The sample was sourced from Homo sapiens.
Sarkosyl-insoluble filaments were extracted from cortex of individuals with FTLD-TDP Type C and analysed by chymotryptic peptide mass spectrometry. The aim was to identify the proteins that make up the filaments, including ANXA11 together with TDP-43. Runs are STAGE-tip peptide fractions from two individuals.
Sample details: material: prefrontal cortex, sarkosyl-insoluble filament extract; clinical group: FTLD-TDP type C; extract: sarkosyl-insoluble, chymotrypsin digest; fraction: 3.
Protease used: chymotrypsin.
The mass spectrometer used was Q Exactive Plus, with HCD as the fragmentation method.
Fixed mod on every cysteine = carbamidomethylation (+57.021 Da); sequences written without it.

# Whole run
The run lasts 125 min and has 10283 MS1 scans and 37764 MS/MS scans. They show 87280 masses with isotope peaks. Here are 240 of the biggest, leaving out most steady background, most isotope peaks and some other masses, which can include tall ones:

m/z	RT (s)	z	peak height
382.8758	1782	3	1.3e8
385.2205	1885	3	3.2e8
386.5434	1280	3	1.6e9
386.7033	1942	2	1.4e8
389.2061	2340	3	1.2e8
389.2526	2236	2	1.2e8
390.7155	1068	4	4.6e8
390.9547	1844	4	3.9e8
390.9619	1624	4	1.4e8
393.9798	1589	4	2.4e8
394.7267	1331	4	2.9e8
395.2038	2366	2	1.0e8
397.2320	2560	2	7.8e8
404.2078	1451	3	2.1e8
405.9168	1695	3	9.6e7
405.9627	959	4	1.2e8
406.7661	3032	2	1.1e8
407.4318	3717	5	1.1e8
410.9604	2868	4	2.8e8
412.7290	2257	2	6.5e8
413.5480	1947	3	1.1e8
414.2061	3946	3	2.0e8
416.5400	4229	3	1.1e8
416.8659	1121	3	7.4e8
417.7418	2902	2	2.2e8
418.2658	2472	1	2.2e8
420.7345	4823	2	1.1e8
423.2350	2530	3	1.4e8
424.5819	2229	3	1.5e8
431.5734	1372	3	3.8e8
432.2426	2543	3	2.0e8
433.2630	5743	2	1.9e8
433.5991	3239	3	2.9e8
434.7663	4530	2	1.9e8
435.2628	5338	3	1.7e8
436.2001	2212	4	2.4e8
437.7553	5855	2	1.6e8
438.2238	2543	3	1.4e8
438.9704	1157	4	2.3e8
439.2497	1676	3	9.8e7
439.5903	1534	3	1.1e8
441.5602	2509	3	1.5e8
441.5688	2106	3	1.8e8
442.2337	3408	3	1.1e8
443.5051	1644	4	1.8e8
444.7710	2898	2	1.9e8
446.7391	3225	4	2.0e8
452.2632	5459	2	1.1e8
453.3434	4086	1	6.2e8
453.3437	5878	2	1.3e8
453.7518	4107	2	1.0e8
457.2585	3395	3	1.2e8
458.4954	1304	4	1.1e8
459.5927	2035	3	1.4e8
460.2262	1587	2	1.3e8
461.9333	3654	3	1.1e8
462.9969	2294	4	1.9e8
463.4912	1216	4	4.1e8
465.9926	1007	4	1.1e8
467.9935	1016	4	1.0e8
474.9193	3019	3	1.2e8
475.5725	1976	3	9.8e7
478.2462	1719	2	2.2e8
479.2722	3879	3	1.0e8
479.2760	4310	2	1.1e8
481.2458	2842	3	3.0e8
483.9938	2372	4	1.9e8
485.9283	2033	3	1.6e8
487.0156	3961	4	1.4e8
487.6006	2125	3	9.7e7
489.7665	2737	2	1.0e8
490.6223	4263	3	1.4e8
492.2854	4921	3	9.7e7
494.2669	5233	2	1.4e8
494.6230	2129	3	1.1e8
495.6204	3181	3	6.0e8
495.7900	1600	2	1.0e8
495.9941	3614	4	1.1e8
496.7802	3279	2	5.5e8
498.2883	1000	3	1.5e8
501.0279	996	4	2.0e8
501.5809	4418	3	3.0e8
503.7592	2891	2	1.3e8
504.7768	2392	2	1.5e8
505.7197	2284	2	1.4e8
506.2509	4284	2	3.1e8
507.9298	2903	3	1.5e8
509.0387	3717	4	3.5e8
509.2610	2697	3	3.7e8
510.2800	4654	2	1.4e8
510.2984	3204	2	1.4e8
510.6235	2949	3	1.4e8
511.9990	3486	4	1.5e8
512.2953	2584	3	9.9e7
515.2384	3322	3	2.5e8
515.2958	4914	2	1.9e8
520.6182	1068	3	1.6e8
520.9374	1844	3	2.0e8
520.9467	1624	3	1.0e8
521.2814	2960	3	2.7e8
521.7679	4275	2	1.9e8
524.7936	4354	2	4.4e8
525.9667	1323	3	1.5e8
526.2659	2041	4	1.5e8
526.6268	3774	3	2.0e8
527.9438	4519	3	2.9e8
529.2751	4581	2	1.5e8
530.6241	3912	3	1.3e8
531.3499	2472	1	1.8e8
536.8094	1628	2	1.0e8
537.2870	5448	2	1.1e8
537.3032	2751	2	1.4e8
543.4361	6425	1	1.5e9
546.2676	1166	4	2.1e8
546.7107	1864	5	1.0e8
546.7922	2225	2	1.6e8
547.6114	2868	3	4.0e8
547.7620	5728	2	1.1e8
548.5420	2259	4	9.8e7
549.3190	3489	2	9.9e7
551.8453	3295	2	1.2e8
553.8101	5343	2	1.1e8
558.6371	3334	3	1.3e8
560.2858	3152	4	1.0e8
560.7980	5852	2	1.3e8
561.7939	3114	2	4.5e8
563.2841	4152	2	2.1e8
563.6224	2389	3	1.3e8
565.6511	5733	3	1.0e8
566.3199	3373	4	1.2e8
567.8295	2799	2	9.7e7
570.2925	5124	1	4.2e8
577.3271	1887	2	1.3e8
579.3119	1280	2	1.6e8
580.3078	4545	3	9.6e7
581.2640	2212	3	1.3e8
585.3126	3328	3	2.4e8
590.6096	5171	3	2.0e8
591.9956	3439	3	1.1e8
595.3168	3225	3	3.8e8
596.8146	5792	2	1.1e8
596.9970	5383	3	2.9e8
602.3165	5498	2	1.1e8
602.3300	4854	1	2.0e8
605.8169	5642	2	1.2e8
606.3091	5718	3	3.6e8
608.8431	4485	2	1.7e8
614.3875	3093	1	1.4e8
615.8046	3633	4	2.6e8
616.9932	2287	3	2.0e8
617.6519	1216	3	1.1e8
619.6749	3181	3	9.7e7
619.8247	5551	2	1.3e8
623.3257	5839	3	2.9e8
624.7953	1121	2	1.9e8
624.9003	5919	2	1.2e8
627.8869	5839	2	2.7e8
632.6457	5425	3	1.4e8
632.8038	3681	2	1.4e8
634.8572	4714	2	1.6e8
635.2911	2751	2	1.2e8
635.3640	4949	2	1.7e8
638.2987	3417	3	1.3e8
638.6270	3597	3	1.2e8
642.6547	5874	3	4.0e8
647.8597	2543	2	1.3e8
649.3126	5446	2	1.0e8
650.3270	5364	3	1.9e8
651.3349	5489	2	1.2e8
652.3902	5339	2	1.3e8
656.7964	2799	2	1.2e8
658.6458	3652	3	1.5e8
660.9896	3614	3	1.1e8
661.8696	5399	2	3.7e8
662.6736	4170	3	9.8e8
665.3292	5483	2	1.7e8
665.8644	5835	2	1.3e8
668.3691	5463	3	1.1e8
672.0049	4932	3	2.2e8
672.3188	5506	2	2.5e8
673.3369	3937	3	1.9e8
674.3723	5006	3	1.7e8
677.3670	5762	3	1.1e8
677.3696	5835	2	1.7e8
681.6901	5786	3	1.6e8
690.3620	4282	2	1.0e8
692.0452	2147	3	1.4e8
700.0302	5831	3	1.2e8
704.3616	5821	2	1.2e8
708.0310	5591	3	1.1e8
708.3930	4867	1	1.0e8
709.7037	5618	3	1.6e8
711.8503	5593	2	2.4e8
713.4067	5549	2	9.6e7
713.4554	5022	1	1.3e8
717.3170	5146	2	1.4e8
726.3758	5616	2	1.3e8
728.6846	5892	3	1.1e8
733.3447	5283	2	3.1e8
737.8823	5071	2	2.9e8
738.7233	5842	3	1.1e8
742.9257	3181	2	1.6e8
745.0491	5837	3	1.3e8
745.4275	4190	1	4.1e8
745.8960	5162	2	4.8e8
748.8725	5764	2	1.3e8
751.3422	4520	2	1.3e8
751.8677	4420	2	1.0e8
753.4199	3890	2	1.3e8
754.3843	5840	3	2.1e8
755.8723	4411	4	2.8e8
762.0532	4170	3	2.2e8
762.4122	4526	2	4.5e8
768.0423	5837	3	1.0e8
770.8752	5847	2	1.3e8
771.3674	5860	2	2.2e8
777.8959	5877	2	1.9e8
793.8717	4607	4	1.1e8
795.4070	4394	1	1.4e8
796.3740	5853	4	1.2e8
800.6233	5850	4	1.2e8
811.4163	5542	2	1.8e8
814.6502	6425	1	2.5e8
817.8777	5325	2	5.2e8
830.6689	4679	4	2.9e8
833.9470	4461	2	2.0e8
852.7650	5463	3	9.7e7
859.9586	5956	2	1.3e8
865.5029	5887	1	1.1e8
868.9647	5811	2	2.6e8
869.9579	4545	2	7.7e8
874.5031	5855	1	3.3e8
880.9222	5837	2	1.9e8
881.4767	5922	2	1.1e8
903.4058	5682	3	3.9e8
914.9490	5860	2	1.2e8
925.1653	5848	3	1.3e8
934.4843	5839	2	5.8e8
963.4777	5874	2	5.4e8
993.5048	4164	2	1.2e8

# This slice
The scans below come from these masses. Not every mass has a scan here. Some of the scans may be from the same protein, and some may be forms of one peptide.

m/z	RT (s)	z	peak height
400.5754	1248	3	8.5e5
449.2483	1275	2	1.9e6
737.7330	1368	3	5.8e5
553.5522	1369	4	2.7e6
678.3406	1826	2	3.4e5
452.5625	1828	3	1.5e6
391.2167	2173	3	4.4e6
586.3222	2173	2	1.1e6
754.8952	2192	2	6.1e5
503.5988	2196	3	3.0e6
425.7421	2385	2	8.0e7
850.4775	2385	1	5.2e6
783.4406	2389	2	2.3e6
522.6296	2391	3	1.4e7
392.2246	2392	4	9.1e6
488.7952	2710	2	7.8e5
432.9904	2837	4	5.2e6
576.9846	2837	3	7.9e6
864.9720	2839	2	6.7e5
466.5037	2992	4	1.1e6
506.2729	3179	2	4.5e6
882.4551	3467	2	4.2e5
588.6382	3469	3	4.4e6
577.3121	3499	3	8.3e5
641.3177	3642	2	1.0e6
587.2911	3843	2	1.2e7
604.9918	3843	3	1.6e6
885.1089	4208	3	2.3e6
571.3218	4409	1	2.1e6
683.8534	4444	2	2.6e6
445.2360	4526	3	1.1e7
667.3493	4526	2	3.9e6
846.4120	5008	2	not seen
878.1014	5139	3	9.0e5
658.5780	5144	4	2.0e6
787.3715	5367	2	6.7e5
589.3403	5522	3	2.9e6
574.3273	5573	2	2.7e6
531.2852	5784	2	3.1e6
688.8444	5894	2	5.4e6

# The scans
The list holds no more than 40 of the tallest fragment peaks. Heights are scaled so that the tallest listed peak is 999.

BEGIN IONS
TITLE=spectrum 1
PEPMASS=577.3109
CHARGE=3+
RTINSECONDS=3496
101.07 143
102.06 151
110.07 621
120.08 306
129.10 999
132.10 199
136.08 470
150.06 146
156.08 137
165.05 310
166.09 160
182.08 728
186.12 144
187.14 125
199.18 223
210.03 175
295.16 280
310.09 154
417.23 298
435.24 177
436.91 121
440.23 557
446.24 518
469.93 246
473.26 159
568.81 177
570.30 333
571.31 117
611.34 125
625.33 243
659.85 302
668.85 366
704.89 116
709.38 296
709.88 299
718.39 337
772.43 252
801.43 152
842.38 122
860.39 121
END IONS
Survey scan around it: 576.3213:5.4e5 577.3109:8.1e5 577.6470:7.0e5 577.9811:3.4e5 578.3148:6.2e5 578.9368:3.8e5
Best hit: QRLGN[+0.9840]KTEIAHSVLY (prob. 80%) / Q[+0.9840]RLGNKTEIAHSVLY (prob. 5%)
Too few site-determining ions to place the modification firmly.
Annotated peaks (best match): {"a1+": 101.07, "imm. E": 102.06, "imm. H": 110.07, "imm. Y": 136.08, "y1+": 182.08, "y2+": 295.16, "b5+": 570.30, "precursor-H2O+++": 571.31, "b11++": 625.33, "b12-H2O++": 659.85, "b12++": 668.85, "b13-H2O++": 709.38, "b13-NH3++": 709.88, "b13++": 718.39, "y14++": 801.43}

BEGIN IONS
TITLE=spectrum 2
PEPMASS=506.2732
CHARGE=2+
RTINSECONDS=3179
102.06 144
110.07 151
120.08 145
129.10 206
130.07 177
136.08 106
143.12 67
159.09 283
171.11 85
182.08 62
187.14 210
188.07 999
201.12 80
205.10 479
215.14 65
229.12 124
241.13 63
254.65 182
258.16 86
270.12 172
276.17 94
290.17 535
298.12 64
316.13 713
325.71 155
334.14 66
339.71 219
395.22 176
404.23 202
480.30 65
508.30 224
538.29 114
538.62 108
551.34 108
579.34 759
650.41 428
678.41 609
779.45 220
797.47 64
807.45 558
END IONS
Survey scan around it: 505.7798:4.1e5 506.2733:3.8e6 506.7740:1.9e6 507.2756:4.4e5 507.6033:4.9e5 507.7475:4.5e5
Best hit: TRHLAVEW (prob. 99%)
Annotated peaks: {"imm. E": 102.06, "imm. H": 110.07, "internal-AV-CO": 143.12, "imm. W": 159.09, "internal-AV": 171.11, "internal-VE-CO": 201.12, "y1+": 205.10, "internal-VE": 229.12, "b2-NH3+": 241.13, "b4++": 254.65, "b2+": 258.16, "b5++": 290.17, "y2-H2O+": 316.13, "y2+": 334.14, "b6++": 339.71, "b3+": 395.22, "b7++": 404.23, "a4+": 480.30, "b4+": 508.30, "a5+": 551.34, "b5+": 579.34, "a6+": 650.41, "b6+": 678.41, "a7+": 779.45, "b7+": 807.45}

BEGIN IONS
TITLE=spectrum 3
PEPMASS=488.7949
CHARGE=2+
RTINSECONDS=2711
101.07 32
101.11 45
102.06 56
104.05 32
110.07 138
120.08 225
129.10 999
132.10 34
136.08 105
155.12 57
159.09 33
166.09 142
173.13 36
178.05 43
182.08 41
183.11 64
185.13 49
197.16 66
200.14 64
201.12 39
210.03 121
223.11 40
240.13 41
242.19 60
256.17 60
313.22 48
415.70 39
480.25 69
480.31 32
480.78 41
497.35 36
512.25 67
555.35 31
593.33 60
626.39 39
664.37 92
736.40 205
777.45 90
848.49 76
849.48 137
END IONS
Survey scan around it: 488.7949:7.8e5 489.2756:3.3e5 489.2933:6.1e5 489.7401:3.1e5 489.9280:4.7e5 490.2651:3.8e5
Best hit: KAIALKEGF (prob. 99%)
Annotated peaks: {"a1+": 101.11, "imm. E": 102.06, "imm. F": 120.08, "y1+": 166.09, "b2-NH3+": 183.11, "b2+": 200.14, "y2+": 223.11, "internal-AIA": 256.17, "b3+": 313.22, "y4+": 480.25, "b5+": 497.35, "y5+": 593.33, "y6+": 664.37, "y7+": 777.45, "y8+": 848.49}

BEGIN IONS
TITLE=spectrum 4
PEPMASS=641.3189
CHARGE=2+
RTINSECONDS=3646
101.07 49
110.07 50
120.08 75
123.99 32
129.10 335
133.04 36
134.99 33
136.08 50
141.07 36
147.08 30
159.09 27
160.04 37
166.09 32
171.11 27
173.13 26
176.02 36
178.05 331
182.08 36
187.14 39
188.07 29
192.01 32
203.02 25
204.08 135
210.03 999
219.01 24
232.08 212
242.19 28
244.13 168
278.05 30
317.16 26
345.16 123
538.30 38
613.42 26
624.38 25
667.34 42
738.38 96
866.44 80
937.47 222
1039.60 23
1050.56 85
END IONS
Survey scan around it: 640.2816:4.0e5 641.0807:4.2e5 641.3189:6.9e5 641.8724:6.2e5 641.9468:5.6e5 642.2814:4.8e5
Best hit: CAIAQAESLRY (prob. 99%)
Annotated peaks: {"imm. Q": 101.07, "a1+": 133.04, "imm. Y": 136.08, "y1+": 182.08, "a2+": 204.08, "b2+": 232.08, "a3+": 317.16, "b3+": 345.16, "y4+": 538.30, "y5+": 667.34, "y6+": 738.38, "y7+": 866.44, "y8+": 937.47, "y9+": 1050.56}

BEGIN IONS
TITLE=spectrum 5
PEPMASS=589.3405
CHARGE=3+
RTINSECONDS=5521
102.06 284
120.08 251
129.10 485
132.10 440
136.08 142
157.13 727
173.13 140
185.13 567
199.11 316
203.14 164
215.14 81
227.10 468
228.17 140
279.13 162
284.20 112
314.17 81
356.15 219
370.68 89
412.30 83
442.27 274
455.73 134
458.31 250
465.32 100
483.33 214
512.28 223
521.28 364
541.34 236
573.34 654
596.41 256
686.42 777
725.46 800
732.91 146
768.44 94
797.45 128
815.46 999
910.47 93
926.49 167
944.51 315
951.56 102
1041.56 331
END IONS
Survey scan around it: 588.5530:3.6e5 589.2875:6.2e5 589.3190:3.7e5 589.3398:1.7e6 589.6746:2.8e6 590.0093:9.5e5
Best hit: ALVKALEPEELDRVAL (prob. 99%)
Annotated peaks: {"imm. E": 102.06, "y1+": 132.10, "a2+": 157.13, "b2+": 185.13, "internal-EP-CO": 199.11, "y2+": 203.14, "internal-EP": 227.10, "internal-VK": 228.17, "b3+": 284.20, "internal-ALE": 314.17, "internal-EPE": 356.15, "b4+": 412.30, "internal-KALE": 442.27, "y4+": 458.31, "b5-H2O+": 465.32, "b5+": 483.33, "y9-H2O++": 512.28, "y9++": 521.28, "y5+": 573.34, "b6+": 596.41, "y6+": 686.42, "b7+": 725.46, "b13++": 732.91, "y7-H2O+": 797.45, "y7+": 815.46, "y8-H2O+": 926.49, "y8+": 944.51, "b9+": 951.56, "y9+": 1041.56}

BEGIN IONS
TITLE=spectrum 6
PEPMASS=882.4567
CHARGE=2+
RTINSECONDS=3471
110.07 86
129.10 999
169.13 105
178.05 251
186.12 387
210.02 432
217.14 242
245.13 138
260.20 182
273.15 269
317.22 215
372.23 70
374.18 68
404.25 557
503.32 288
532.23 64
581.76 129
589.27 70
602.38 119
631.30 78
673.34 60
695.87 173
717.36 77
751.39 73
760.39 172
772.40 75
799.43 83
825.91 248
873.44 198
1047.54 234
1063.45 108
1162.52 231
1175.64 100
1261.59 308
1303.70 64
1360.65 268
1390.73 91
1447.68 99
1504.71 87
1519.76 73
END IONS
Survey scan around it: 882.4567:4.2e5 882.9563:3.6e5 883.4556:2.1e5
Best hit: IMESGAKGCEVVVSGKL (prob. 99%)
Annotated peaks: {"internal-KG": 186.12, "a2+": 217.14, "b2+": 245.13, "y2+": 260.20, "internal-SGK": 273.15, "y3+": 317.22, "internal-VSGK": 372.23, "b3+": 374.18, "y4+": 404.25, "y5+": 503.32, "b10++": 532.23, "b11++": 581.76, "b6+": 589.27, "y6+": 602.38, "b12++": 631.30, "y14++": 695.87, "b7+": 717.36, "y15-H2O++": 751.39, "y15++": 760.39, "y16++": 825.91, "precursor-H2O++": 873.44, "y10+": 1047.54, "b10+": 1063.45, "b11+": 1162.52, "y11+": 1175.64, "b12+": 1261.59, "y13+": 1303.70, "b13+": 1360.65, "y14+": 1390.73, "b14+": 1447.68, "b15+": 1504.71, "y15+": 1519.76}

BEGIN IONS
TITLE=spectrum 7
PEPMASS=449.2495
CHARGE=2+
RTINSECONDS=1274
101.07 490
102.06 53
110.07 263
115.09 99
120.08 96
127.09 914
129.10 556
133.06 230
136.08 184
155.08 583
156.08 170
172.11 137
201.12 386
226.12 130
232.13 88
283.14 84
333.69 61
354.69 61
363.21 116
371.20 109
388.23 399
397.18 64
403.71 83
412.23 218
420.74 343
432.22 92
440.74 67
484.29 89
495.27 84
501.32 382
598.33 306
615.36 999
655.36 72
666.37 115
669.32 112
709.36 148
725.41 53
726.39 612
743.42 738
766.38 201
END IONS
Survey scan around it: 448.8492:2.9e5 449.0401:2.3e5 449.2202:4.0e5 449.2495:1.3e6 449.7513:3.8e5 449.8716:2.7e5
Best hit: GPQNIRVN (prob. 99%)
Annotated peaks: {"imm. Q": 101.07, "a2+": 127.09, "y1+": 133.06, "b2+": 155.08, "internal-PQ": 226.12, "y2+": 232.13, "b3+": 283.14, "b6++": 333.69, "y3-NH3+": 371.20, "y3+": 388.23, "b4+": 397.18, "y7-NH3++": 412.23, "y7++": 420.74, "precursor-NH3++": 440.74, "y4-NH3+": 484.29, "y4+": 501.32, "y5-NH3+": 598.33, "y5+": 615.36, "b6+": 666.37, "y6-NH3+": 726.39, "y6+": 743.42}

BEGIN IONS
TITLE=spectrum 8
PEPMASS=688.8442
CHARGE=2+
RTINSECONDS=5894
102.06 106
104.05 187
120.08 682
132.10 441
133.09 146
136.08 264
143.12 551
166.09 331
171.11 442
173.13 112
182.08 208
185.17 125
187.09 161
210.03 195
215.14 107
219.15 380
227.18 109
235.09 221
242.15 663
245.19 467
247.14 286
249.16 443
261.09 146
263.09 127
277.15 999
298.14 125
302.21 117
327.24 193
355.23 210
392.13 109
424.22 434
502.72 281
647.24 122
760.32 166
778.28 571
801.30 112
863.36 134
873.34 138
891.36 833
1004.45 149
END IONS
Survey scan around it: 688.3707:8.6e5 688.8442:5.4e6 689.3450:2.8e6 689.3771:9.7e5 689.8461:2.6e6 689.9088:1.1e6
Best hit: MMEEEGAIIAGLL (prob. 99%)
Annotated peaks: {"imm. E": 102.06, "imm. M": 104.05, "y1+": 132.10, "y2-H2O+": 227.18, "a2+": 235.09, "internal-GAI": 242.15, "y2+": 245.19, "b2+": 263.09, "y3+": 302.21, "y4-H2O+": 355.23, "b3+": 392.13, "b7+": 778.28, "a8+": 863.36, "b8-H2O+": 873.34, "b8+": 891.36, "b9+": 1004.45}

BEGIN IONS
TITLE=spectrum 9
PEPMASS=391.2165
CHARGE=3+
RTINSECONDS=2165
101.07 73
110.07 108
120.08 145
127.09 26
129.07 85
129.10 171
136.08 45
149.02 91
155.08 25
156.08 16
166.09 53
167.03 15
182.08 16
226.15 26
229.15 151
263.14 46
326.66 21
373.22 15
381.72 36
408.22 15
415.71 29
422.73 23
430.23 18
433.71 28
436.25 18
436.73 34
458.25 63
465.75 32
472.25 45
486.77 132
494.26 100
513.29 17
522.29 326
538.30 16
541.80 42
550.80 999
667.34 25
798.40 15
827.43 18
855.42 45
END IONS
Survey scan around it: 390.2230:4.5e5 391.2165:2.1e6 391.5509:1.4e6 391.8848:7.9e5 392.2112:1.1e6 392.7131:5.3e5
Best hit: AGATGRRCLPL (prob. 99%)
Annotated peaks: {"a2+": 101.07, "b2+": 129.07, "y2+": 229.15, "b8++": 415.71, "y7++": 436.25, "b9++": 472.25, "y8++": 486.77, "y9-H2O++": 513.29, "y9++": 522.29, "y10-H2O++": 541.80, "y10++": 550.80}

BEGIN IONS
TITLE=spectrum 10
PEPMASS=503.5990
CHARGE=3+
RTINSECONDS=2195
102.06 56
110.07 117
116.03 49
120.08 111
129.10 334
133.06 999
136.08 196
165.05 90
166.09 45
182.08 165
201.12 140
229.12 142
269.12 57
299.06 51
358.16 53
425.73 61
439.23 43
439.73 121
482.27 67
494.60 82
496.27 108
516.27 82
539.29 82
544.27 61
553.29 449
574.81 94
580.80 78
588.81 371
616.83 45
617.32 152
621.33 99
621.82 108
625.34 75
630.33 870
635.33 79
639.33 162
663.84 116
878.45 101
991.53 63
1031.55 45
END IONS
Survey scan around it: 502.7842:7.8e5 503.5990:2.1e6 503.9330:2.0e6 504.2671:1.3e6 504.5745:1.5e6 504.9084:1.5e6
Best hit: VEELNRHLNATVN (prob. 99%)
Annotated peaks: {"imm. E": 102.06, "imm. H": 110.07, "y1-NH3+": 116.03, "y1+": 133.06, "a2+": 201.12, "b2+": 229.12, "b3+": 358.16, "b7++": 439.73, "b8++": 496.27, "b9++": 553.29, "b10++": 588.81, "b11-H2O++": 630.33, "b11++": 639.33, "b7+": 878.45, "b8+": 991.53}

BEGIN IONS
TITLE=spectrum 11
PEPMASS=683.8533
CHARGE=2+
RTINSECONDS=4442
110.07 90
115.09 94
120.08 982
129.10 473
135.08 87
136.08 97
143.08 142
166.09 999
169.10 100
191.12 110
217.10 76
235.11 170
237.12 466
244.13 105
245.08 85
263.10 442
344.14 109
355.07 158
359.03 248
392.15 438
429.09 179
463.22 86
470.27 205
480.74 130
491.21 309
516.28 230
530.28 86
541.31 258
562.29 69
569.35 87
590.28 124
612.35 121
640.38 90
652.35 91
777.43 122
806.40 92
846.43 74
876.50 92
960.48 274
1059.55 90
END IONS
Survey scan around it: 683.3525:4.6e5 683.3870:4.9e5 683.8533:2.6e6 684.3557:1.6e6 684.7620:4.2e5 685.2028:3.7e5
Best hit: FDEVVKQNVAAF (prob. 99%)
Annotated peaks: {"internal-AA-CO": 115.09, "imm. F": 120.08, "internal-AA": 143.08, "y1+": 166.09, "a2+": 235.11, "y2+": 237.12, "internal-DE": 245.08, "b2+": 263.10, "internal-DEV": 344.14, "b3+": 392.15, "a4+": 463.22, "internal-VKQN": 470.27, "b8++": 480.74, "b4+": 491.21, "b9++": 530.28, "a5+": 562.29, "b5+": 590.28, "y7+": 777.43, "b7+": 846.43, "y8+": 876.50, "b8+": 960.48, "b9+": 1059.55}

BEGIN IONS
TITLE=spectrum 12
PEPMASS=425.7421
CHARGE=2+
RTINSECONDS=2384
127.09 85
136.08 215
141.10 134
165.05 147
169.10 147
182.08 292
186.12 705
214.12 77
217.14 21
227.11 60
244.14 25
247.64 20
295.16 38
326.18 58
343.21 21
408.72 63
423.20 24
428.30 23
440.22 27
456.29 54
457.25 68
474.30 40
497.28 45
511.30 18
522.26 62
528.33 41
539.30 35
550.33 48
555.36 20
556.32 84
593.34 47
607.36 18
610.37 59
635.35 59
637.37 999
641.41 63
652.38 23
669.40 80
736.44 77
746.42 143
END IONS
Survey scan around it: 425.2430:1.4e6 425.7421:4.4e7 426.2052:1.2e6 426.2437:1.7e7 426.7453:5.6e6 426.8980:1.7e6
Best hit: NVSRVLY (prob. 99%)
Annotated peaks: {"imm. Y": 136.08, "y1+": 182.08, "a2+": 186.12, "b2+": 214.12, "internal-SR": 244.14, "y2+": 295.16, "internal-VSR": 343.21, "b4-NH3+": 440.22, "internal-SRVL": 456.29, "b4+": 457.25, "a5+": 528.33, "b5-NH3+": 539.30, "y4+": 550.33, "b5+": 556.32, "y5+": 637.37, "a6+": 641.41, "b6-NH3+": 652.38, "b6+": 669.40, "y6+": 736.44}

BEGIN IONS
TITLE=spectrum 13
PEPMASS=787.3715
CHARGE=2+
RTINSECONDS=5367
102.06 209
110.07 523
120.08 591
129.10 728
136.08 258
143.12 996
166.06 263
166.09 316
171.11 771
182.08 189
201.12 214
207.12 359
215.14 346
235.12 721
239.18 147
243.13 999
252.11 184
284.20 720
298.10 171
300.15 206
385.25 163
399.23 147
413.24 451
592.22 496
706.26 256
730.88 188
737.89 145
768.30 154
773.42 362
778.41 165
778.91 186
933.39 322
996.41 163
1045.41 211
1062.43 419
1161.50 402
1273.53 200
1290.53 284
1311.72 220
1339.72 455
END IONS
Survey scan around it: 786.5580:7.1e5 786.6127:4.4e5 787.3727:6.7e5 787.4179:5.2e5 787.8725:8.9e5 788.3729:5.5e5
Best hit: GIIEVENLNHCEF (prob. 99%)
Annotated peaks: {"imm. E": 102.06, "imm. H": 110.07, "imm. F": 120.08, "a2+": 143.12, "y1+": 166.09, "b2+": 171.11, "internal-IE-CO": 215.14, "internal-IE": 243.13, "internal-NH": 252.11, "b3+": 284.20, "internal-HC": 298.10, "a4+": 385.25, "b4+": 413.24, "y4+": 592.22, "y5+": 706.26, "y7+": 933.39, "y8-NH3+": 1045.41, "y8+": 1062.43, "y9+": 1161.50, "y10+": 1290.53}

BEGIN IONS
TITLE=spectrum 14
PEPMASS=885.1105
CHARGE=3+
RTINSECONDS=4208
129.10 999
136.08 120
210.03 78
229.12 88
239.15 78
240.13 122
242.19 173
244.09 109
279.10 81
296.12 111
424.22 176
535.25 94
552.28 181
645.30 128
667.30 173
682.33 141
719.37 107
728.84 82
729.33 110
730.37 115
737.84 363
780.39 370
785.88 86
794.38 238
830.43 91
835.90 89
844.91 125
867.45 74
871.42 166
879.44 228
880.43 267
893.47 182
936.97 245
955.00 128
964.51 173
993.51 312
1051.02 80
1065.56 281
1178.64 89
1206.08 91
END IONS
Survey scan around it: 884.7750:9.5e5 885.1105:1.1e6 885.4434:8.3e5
Best hit: LKDGNSSKGTEGDGQITAILDQKNY at M+1 (prob. 99%)
Annotated peaks: {"imm. Y": 136.08, "internal-LD": 229.12, "b2+": 242.19, "internal-DQ": 244.09, "y2-NH3+": 279.10, "y2+": 296.12, "y3+": 424.22, "y4-NH3+": 535.25, "y4+": 552.28, "b13++": 645.30, "y5+": 667.30, "b15-H2O++": 728.84, "b15-NH3++": 729.33, "b15++": 737.84, "y6+": 780.39, "b16-NH3++": 785.88, "b16++": 794.38, "b8+": 830.43, "b17-H2O++": 835.90, "b17++": 844.91, "b18-H2O++": 871.42, "b18++": 880.43, "y7+": 893.47, "b19++": 936.97, "y8+": 964.51, "b20++": 993.51, "b21++": 1051.02, "y9+": 1065.56, "y10+": 1178.64, "y23++": 1206.08}

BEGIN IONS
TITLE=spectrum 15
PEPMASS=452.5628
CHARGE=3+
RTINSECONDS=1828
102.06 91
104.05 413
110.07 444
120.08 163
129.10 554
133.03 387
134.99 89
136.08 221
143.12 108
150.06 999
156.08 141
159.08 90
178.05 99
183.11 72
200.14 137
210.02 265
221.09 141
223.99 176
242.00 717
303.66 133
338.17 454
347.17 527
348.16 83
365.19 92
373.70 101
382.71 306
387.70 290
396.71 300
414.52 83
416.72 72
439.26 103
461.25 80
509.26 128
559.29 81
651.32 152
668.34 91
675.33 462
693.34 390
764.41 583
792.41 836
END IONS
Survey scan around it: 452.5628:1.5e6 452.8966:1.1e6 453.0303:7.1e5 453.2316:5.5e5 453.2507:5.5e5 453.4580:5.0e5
Best hit: QVHAGSAKAAVDAM (prob. 90%)
Annotated peaks: {"imm. M": 104.05, "imm. H": 110.07, "y1+": 150.06, "a2+": 200.14, "y2+": 221.09, "b3-NH3+": 348.16, "b3+": 365.19, "b9-H2O++": 416.72, "b10++": 461.25, "b12-H2O++": 559.29, "b7+": 651.32}

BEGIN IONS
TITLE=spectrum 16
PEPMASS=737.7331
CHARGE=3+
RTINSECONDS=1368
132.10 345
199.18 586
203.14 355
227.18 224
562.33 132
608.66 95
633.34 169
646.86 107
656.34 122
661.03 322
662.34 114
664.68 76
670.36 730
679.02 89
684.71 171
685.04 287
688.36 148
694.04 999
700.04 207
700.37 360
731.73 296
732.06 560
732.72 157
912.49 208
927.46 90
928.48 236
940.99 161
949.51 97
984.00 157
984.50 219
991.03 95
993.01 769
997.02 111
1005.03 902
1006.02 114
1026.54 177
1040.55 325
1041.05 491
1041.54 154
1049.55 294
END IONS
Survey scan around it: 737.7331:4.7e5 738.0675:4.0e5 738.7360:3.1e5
Best hit: ILESNRKGPKQDRTAEGQAL (prob. 90%)
Annotated peaks: {"y1+": 132.10, "a2+": 199.18, "y2+": 203.14, "b2+": 227.18, "b10++": 562.33, "y18+++": 662.34, "y19+++": 700.04, "y19+++ M+1": 700.37, "precursor-H2O+++": 731.73, "precursor-NH3+++": 732.06, "b16++": 912.49, "y17++": 928.48, "b17++": 940.99, "y18-H2O++": 984.00, "y18-NH3++": 984.50, "y18++": 993.01, "b18++": 1005.03, "b19++": 1040.55, "y19-NH3++": 1041.05, "y19++": 1049.55}

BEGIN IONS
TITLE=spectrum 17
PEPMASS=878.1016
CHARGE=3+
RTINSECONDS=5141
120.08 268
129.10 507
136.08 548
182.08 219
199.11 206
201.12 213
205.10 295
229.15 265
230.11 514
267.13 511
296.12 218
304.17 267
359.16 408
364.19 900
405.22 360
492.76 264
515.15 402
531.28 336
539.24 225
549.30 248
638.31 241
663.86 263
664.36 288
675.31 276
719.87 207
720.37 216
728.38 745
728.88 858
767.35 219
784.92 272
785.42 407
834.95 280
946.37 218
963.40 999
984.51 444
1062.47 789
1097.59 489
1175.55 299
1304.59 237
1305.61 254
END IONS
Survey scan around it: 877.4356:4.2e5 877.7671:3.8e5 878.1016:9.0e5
Best hit: KKQLGDNEAITQEIVGCAHLENY at M+2 (prob. 90%)
Annotated peaks: {"b2++": 129.10, "imm. Y": 136.08, "y1+": 182.08, "internal-TQ": 230.11, "y2+": 296.12, "internal-TQE": 359.16, "b9++": 492.76, "b10++": 549.30, "b12++": 663.86, "b12++ M+1": 664.36, "y5+": 675.31, "b13-NH3++": 719.87, "b13-NH3++ M+1": 720.37, "b13++": 728.38, "b13++ M+1": 728.88, "y13++": 767.35, "b14++": 784.92, "b14++ M+1": 785.42, "y8-NH3+": 946.37, "y8+": 963.40, "b9+": 984.51, "y9+": 1062.47, "b10+": 1097.59, "y10+": 1175.55, "y11+": 1304.59}

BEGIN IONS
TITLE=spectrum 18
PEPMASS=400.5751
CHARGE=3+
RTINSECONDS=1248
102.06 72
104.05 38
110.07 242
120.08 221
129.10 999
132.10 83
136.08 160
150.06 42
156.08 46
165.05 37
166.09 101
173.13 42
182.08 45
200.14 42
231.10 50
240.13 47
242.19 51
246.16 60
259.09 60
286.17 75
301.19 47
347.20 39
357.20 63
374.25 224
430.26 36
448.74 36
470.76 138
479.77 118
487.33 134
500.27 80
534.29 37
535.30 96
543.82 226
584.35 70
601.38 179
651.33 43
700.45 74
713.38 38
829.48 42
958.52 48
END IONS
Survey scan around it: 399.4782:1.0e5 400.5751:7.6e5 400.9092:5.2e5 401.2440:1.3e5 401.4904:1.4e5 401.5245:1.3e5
Best hit: LKEEVNIARK (prob. 99%)
Annotated peaks: {"imm. E": 102.06, "y1-H2O+": 129.10, "b2+": 242.19, "y5++": 301.19, "y3+": 374.25, "y8-H2O++": 470.76, "y8++": 479.77, "y4+": 487.33, "b4+": 500.27, "y9-NH3++": 535.30, "y9++": 543.82, "y5-NH3+": 584.35, "y5+": 601.38, "y6+": 700.45, "b6+": 713.38, "y7+": 829.48}

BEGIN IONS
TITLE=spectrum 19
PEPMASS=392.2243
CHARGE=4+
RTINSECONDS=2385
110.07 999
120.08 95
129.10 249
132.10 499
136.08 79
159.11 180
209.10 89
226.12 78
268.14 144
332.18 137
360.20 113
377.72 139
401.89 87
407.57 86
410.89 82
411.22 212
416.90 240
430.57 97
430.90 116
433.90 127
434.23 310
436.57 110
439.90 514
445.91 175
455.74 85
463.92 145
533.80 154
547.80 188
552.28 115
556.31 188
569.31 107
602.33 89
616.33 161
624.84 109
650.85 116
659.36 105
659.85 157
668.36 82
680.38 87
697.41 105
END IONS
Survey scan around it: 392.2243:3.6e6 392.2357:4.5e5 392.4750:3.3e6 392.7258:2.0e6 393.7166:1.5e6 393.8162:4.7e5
Best hit: QRLGNKTEIAHSVL (prob. 90%)
Annotated peaks: {"imm. H": 110.07, "y1+": 132.10, "internal-AH": 209.10, "b2-NH3+": 268.14, "b11+++": 416.90, "b12+++": 445.91, "b8-NH3++": 455.74, "b10-NH3++": 547.80, "b5-NH3+": 552.28, "b10++": 556.31, "b5+": 569.31, "b11-NH3++": 616.33, "b11++": 624.84, "b12-H2O++": 659.36, "b12-NH3++": 659.85, "b12++": 668.36, "b6-NH3+": 680.38, "b6+": 697.41}

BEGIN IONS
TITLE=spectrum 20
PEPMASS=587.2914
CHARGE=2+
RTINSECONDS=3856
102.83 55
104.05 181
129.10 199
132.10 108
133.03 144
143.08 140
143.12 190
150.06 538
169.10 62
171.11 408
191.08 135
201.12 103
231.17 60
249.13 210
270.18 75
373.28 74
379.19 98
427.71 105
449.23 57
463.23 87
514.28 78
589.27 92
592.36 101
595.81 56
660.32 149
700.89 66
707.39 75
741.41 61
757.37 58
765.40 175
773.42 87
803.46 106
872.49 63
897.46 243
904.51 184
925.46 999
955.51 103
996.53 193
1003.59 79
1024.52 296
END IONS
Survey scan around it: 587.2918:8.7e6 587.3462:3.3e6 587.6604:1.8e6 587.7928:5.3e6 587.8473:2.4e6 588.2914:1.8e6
Best hit: SMDVRAPPAVM (prob. 99%)
Annotated peaks: {"imm. M": 104.05, "internal-AV-CO": 143.12, "y1+": 150.06, "internal-AP": 169.10, "internal-AV": 171.11, "a2+": 191.08, "y2+": 249.13, "b7++": 379.19, "b8++": 427.71, "b9++": 463.23, "y5+": 514.28, "b5+": 589.27, "b6+": 660.32, "y7+": 741.41, "b7+": 757.37, "a9+": 897.46, "b9+": 925.46, "y9+": 955.51, "a10+": 996.53, "b10+": 1024.52}

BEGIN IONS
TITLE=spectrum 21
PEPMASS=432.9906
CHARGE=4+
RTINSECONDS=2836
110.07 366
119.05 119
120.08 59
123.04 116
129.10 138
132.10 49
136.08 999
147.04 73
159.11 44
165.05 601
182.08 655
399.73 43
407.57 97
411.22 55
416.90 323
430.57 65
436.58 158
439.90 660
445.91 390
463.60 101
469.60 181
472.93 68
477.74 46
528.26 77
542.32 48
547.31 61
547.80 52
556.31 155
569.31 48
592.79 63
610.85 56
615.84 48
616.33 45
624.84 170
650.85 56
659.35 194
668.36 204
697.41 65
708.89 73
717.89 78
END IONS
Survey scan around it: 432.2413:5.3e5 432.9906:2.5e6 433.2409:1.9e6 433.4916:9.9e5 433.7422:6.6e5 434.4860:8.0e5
Relative to scan 19, the neutral mass is about 163.07 Da heavier. The peaks in common include that scan's b5+, b6+, b10++, b11++, b11+++, b12++ and b12+++.
Best hit: QRLGNKTEIAHSVLY (prob. 99%)
Annotated peaks: {"imm. H": 110.07, "imm. Y": 136.08, "y1+": 182.08, "b7++": 399.73, "b11+++": 416.90, "b12+++": 445.91, "b10-H2O++": 547.31, "b10-NH3++": 547.80, "b10++": 556.31, "b5+": 569.31, "b11-H2O++": 615.84, "b11-NH3++": 616.33, "b11++": 624.84, "b12-H2O++": 659.35, "b12++": 668.36, "b6+": 697.41, "b13-H2O++": 708.89, "b13++": 717.89}

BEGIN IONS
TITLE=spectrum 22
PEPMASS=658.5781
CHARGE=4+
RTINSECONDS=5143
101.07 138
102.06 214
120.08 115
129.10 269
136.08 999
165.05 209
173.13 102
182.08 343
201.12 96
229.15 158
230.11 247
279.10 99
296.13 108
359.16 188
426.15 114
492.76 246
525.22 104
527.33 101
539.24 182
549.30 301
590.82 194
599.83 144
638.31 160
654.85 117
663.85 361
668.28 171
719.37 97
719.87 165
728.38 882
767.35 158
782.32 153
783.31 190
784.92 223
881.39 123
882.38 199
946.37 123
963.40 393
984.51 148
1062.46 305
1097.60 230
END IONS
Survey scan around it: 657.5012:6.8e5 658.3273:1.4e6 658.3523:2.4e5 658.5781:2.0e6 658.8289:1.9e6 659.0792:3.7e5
Best hit: KKQLGDNEAITQEIVGCAHLENY at M+1 (prob. 90%)
Annotated peaks: {"imm. Q": 101.07, "imm. E": 102.06, "b2++": 129.10, "imm. Y": 136.08, "y1+": 182.08, "internal-TQ": 230.11, "y2-NH3+": 279.10, "y2+": 296.13, "internal-TQE": 359.16, "internal-GCAH": 426.15, "b9++": 492.76, "b10++": 549.30, "b11-H2O++": 590.82, "b11++": 599.83, "b12-H2O++": 654.85, "b12++": 663.85, "b13-H2O++": 719.37, "b13-NH3++": 719.87, "b13++": 728.38, "y13++": 767.35, "b14++": 784.92, "y8-NH3+": 946.37, "y8+": 963.40, "b9+": 984.51, "y9+": 1062.46, "b10+": 1097.60}

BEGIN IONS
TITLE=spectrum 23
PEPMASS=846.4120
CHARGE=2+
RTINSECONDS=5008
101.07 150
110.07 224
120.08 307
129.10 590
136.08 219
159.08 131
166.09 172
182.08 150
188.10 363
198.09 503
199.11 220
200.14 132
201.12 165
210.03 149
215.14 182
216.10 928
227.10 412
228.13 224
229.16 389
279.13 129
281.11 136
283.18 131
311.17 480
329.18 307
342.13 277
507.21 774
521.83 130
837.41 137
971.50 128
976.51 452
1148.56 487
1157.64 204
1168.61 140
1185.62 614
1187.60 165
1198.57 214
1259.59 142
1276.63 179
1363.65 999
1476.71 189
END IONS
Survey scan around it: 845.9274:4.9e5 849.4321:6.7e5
Best hit: NTISQGDVRLTPEDF (prob. 99%)
Annotated peaks: {"imm. Q": 101.07, "imm. F": 120.08, "y1+": 166.09, "a2+": 188.10, "b2-H2O+": 198.09, "internal-TP": 199.11, "internal-IS": 201.12, "internal-TI": 215.14, "b2+": 216.10, "internal-PE": 227.10, "y2+": 281.11, "b3-H2O+": 311.17, "b3+": 329.18, "internal-PED": 342.13, "y4+": 507.21, "precursor-H2O++": 837.41, "b9+": 971.50, "y8+": 976.51, "y10+": 1148.56, "a11+": 1157.64, "b11+": 1185.62, "y11-NH3+": 1259.59, "y11+": 1276.63, "y12+": 1363.65}

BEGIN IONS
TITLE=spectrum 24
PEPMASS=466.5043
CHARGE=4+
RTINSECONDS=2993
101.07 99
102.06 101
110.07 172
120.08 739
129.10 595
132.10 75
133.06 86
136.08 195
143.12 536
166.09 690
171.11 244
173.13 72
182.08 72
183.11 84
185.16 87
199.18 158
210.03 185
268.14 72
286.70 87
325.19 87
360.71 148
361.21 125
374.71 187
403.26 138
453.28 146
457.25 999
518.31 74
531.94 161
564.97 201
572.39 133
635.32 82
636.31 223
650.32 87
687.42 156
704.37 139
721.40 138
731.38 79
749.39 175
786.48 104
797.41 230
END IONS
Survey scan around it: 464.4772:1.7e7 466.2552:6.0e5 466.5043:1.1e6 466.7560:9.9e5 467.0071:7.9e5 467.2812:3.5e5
Best hit: AVVGSDKEYQVN[+0.9840]GKRVL (prob. 90%)
Annotated peaks: {"imm. Q": 101.07, "imm. E": 102.06, "y1+": 132.10, "imm. Y": 136.08, "a2+": 143.12, "b2+": 171.11, "y5++": 286.70, "internal-N[+0.9840]GKR": 457.25, "y14+++": 531.94, "y15+++": 564.97, "y5+": 572.39, "y6+": 687.42, "y7+": 786.48, "y14++": 797.41}

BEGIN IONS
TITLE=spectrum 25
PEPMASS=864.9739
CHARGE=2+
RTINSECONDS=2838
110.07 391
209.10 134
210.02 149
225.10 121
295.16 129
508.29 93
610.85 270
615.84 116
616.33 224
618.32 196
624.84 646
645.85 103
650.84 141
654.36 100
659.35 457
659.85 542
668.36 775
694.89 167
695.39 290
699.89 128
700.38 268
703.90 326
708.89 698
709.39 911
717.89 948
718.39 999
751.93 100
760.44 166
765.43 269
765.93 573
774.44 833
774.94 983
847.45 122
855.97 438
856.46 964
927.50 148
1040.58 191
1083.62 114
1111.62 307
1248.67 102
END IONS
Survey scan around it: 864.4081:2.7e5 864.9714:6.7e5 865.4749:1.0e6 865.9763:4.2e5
The same neutral mass as scan 21, in a different charge state and at about the same time. The peaks in common include scan 21's b11++, b12++ and b13++.
Best hit: QRLGNKTEIAHSVLY (prob. 99%)
Annotated peaks: {"imm. H": 110.07, "internal-AH": 209.10, "internal-HS": 225.10, "y2+": 295.16, "b11-H2O++": 615.84, "b11-NH3++": 616.33, "y5+": 618.32, "b11++": 624.84, "b12-H2O++": 659.35, "b12-NH3++": 659.85, "b12++": 668.36, "b13-H2O++": 708.89, "b13-NH3++": 709.39, "b13++": 717.89, "b13++ M+1": 718.39, "b14-H2O++": 765.43, "b14-NH3++": 765.93, "b14++": 774.44, "b14++ M+1": 774.94, "precursor-H2O++": 855.97, "precursor-NH3++": 856.46, "b8+": 927.50, "b9+": 1040.58, "a10+": 1083.62, "b10+": 1111.62, "b11+": 1248.67}

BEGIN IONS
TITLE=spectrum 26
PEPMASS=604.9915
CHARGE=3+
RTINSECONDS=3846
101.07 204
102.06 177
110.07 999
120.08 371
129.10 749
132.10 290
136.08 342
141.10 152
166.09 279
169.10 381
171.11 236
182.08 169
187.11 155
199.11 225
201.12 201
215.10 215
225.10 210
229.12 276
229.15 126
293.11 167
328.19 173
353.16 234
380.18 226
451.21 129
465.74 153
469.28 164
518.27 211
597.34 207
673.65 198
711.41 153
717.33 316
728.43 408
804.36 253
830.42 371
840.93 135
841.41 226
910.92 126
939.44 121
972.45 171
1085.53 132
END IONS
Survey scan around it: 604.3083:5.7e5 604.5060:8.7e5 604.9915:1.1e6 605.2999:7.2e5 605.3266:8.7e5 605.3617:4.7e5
Best hit: SHQPGPEAPALPKTAAQL (prob. 90%)
Annotated peaks: {"imm. Q": 101.07, "imm. E": 102.06, "imm. H": 110.07, "y1+": 132.10, "b2+": 225.10, "b3+": 353.16, "b9++": 451.21, "internal-PKTAA": 469.28, "internal-PKTAAQ": 597.34, "y7-NH3+": 711.41, "y7+": 728.43, "b8+": 804.36, "b10+": 972.45, "b11+": 1085.53}

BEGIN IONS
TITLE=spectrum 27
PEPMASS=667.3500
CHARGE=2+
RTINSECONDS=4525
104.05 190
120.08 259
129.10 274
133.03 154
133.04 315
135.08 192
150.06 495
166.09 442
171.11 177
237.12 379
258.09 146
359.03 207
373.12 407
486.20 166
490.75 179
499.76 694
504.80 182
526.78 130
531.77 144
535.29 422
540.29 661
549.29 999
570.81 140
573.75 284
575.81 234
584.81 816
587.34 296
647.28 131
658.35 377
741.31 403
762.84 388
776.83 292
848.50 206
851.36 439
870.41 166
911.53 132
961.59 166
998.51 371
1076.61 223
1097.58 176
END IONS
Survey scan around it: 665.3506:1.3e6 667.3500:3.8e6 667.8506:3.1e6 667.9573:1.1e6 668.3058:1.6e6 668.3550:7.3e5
Best hit: CPDLLRDKVAF (prob. 99%)
Annotated peaks: {"imm. F": 120.08, "a1+": 133.04, "y1+": 166.09, "internal-VA": 171.11, "y2+": 237.12, "b2+": 258.09, "b3+": 373.12, "b4+": 486.20, "b8-H2O++": 490.75, "b8++": 499.76, "b9-H2O++": 540.29, "b9++": 549.29, "b10-H2O++": 575.81, "b10++": 584.81, "y10++": 587.34, "precursor-H2O++": 658.35, "y7+": 848.50, "b7+": 870.41, "y8+": 961.59, "b8+": 998.51, "y9+": 1076.61, "b9+": 1097.58}

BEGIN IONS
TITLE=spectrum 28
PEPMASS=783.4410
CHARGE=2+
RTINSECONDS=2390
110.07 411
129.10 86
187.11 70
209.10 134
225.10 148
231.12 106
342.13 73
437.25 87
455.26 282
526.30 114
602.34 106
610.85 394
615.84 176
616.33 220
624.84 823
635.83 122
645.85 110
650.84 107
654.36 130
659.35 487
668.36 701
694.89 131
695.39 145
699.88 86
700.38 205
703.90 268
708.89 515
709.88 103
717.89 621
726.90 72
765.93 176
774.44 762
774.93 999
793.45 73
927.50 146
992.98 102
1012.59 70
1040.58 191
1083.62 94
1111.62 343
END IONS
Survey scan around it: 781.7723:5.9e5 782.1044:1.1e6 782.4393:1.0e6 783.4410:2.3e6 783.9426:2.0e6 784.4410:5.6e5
Against scan 25, the neutral mass is about 163.07 Da lighter. Recurring here: scan 25's b8+, b9+, b10+, b11++, b12++ and b13++. Moved by the same mass: scan 25's y5+ to 455.26 (y4+ here).
Best hit: QRLGNKTEIAHSVL (prob. 90%)
Annotated peaks: {"imm. H": 110.07, "internal-SV": 187.11, "internal-AH": 209.10, "internal-HS": 225.10, "y4-H2O+": 437.25, "y4+": 455.26, "y5+": 526.30, "b11-H2O++": 615.84, "b11-NH3++": 616.33, "b11++": 624.84, "b12-H2O++": 659.35, "b12++": 668.36, "b13-H2O++": 708.89, "b13++": 717.89, "precursor-H2O++": 774.44, "precursor-NH3++": 774.93, "b8+": 927.50, "a9+": 1012.59, "b9+": 1040.58, "a10+": 1083.62, "b10+": 1111.62}

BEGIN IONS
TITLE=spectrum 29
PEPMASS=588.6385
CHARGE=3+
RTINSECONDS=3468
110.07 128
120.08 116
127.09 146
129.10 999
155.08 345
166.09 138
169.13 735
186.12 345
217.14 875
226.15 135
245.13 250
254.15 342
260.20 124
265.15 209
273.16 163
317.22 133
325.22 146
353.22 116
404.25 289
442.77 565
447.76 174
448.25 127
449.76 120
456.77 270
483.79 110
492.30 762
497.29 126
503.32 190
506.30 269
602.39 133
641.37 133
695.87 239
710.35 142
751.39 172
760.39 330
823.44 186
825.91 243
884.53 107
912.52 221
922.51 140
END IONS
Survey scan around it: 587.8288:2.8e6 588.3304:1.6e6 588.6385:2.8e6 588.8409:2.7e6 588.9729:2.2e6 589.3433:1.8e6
The same neutral mass as scan 6, at another charge and at about the same time. Recurring here: scan 6's y2+, y3+, y4+, y5+, y6+, y14++, y15++ and y16++.
Best hit: IMESGAKGCEVVVSGKL (prob. 99%)
Annotated peaks: {"a2+": 217.14, "b2+": 245.13, "y2+": 260.20, "internal-SGK": 273.16, "y3+": 317.22, "y4+": 404.25, "y5+": 503.32, "y6+": 602.39, "y14++": 695.87, "y15-H2O++": 751.39, "y15++": 760.39, "y16++": 825.91}

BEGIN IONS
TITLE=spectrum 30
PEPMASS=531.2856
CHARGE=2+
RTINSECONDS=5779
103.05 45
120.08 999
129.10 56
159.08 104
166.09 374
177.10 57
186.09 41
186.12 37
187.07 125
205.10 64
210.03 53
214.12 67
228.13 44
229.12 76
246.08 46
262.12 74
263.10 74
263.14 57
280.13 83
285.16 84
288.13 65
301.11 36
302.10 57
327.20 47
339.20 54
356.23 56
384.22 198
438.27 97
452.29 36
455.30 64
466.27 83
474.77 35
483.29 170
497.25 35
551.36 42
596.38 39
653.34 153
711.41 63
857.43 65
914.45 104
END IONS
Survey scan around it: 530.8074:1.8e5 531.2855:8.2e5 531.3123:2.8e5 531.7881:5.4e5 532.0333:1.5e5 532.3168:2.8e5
Best hit: VGLNVIDANF (prob. 99%)
Annotated peaks: {"imm. F": 120.08, "a2+": 129.10, "internal-DA-CO": 159.08, "y1+": 166.09, "internal-AN": 186.09, "internal-NV-CO": 186.12, "internal-DA": 187.07, "internal-NV": 214.12, "internal-LN": 228.13, "internal-ID": 229.12, "y2-H2O+": 262.12, "y2-NH3+": 263.10, "y2+": 280.13, "internal-GLN": 285.16, "internal-DAN": 301.11, "internal-LNV": 327.20, "a4+": 356.23, "b4+": 384.22, "a5+": 455.30, "b5-NH3+": 466.27, "b5+": 483.29, "b6+": 596.38, "b7+": 711.41}

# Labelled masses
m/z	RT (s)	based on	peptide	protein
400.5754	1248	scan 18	LKEEVNIARK	SEPTIN3
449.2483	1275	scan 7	GPQNIRVN	DECR2
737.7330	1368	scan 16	ILESNRKGPKQDRTAEGQAL	RUFY3
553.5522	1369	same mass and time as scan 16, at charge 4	ILESNRKGPKQDRTAEGQAL	RUFY3
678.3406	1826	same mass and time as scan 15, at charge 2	QVHAGSAKAAVDAM	DECR2
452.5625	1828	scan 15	QVHAGSAKAAVDAM	DECR2
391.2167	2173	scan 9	AGATGRRCLPL	DECR2
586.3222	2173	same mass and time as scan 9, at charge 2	AGATGRRCLPL	DECR2
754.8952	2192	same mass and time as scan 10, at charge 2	VEELNRHLNATVN	RUFY3
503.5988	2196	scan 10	VEELNRHLNATVN	RUFY3
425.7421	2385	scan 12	NVSRVLY	DECR2
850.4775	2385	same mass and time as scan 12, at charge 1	NVSRVLY	DECR2
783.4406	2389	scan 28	QRLGNKTEIAHSVL	DECR2
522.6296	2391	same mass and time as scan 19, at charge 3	QRLGNKTEIAHSVL	DECR2
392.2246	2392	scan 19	QRLGNKTEIAHSVL	DECR2
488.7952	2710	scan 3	KAIALKEGF	PGM2L1
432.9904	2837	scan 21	QRLGNKTEIAHSVLY	DECR2
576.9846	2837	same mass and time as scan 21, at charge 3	QRLGNKTEIAHSVLY	DECR2
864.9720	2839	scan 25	QRLGNKTEIAHSVLY	DECR2
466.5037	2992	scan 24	AVVGSDKEYQVN[+0.9840]GKRVL	SEPTIN3
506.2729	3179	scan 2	TRHLAVEW	DECR2
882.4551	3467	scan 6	IMESGAKGCEVVVSGKL	RPS3
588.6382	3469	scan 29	IMESGAKGCEVVVSGKL	RPS3
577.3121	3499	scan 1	QRLGN[+0.9840]KTEIAHSVLY (site uncertain)	DECR2
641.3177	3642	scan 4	CAIAQAESLRY	RPS3
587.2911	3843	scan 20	SMDVRAPPAVM	DECR2
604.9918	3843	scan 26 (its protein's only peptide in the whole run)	SHQPGPEAPALPKTAAQL	VARS1 (rests on one peptide)
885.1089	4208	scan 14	LKDGNSSKGTEGDGQITAILDQKNY at M+1	RUFY3
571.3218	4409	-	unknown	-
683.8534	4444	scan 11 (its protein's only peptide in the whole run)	FDEVVKQNVAAF	COQ10A (rests on one peptide)
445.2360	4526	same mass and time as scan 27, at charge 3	CPDLLRDKVAF	DECR2
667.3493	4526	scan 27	CPDLLRDKVAF	DECR2
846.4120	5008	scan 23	NTISQGDVRLTPEDF	VTA1
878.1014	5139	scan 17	KKQLGDNEAITQEIVGCAHLENY at M+2	VTA1
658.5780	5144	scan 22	KKQLGDNEAITQEIVGCAHLENY at M+1	VTA1
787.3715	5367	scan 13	GIIEVENLNHCEF	SEPTIN3
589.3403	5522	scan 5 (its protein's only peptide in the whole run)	ALVKALEPEELDRVAL	NDN (rests on one peptide)
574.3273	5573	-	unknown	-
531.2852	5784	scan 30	VGLNVIDANF	RUFY3
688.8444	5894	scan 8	MMEEEGAIIAGLL	RUFY3

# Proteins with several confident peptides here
- Scans 1, 2, 7, 9, 12, 15, 19, 20, 21, 25, 27 and 28: 9 peptides of Peroxisomal 2,4-dienoyl-CoA reductase [(3E)-enoyl-CoA-producing] (DECR2, Q9NUI1). These scans cover residues 22-32, 73-94, 143-149, 175-204 and 237-251 of its 292 residues.
- Scans 4, 6 and 29: 2 peptides of Small ribosomal subunit protein uS3 (RPS3, P23396). These scans cover residues 97-107 and 126-142 of its 243 residues.
- Scans 8, 10, 14, 16 and 30: 5 peptides of Protein RUFY3 (RUFY3, Q7L099). These scans cover residues 200-222, 242-279 and 323-342 of its 469 residues.
- Scans 13, 18 and 24: 3 peptides of Neuronal-specific septin-3 (SEPTIN3, Q9UH03). These scans cover residues 154-163, 262-278 and 285-297 of its 358 residues.
- Scans 17, 22 and 23: 2 peptides of Vacuolar protein sorting-associated protein VTA1 homolog (VTA1, Q9NP79). These scans cover residues 71-93 and 255-269 of its 307 residues.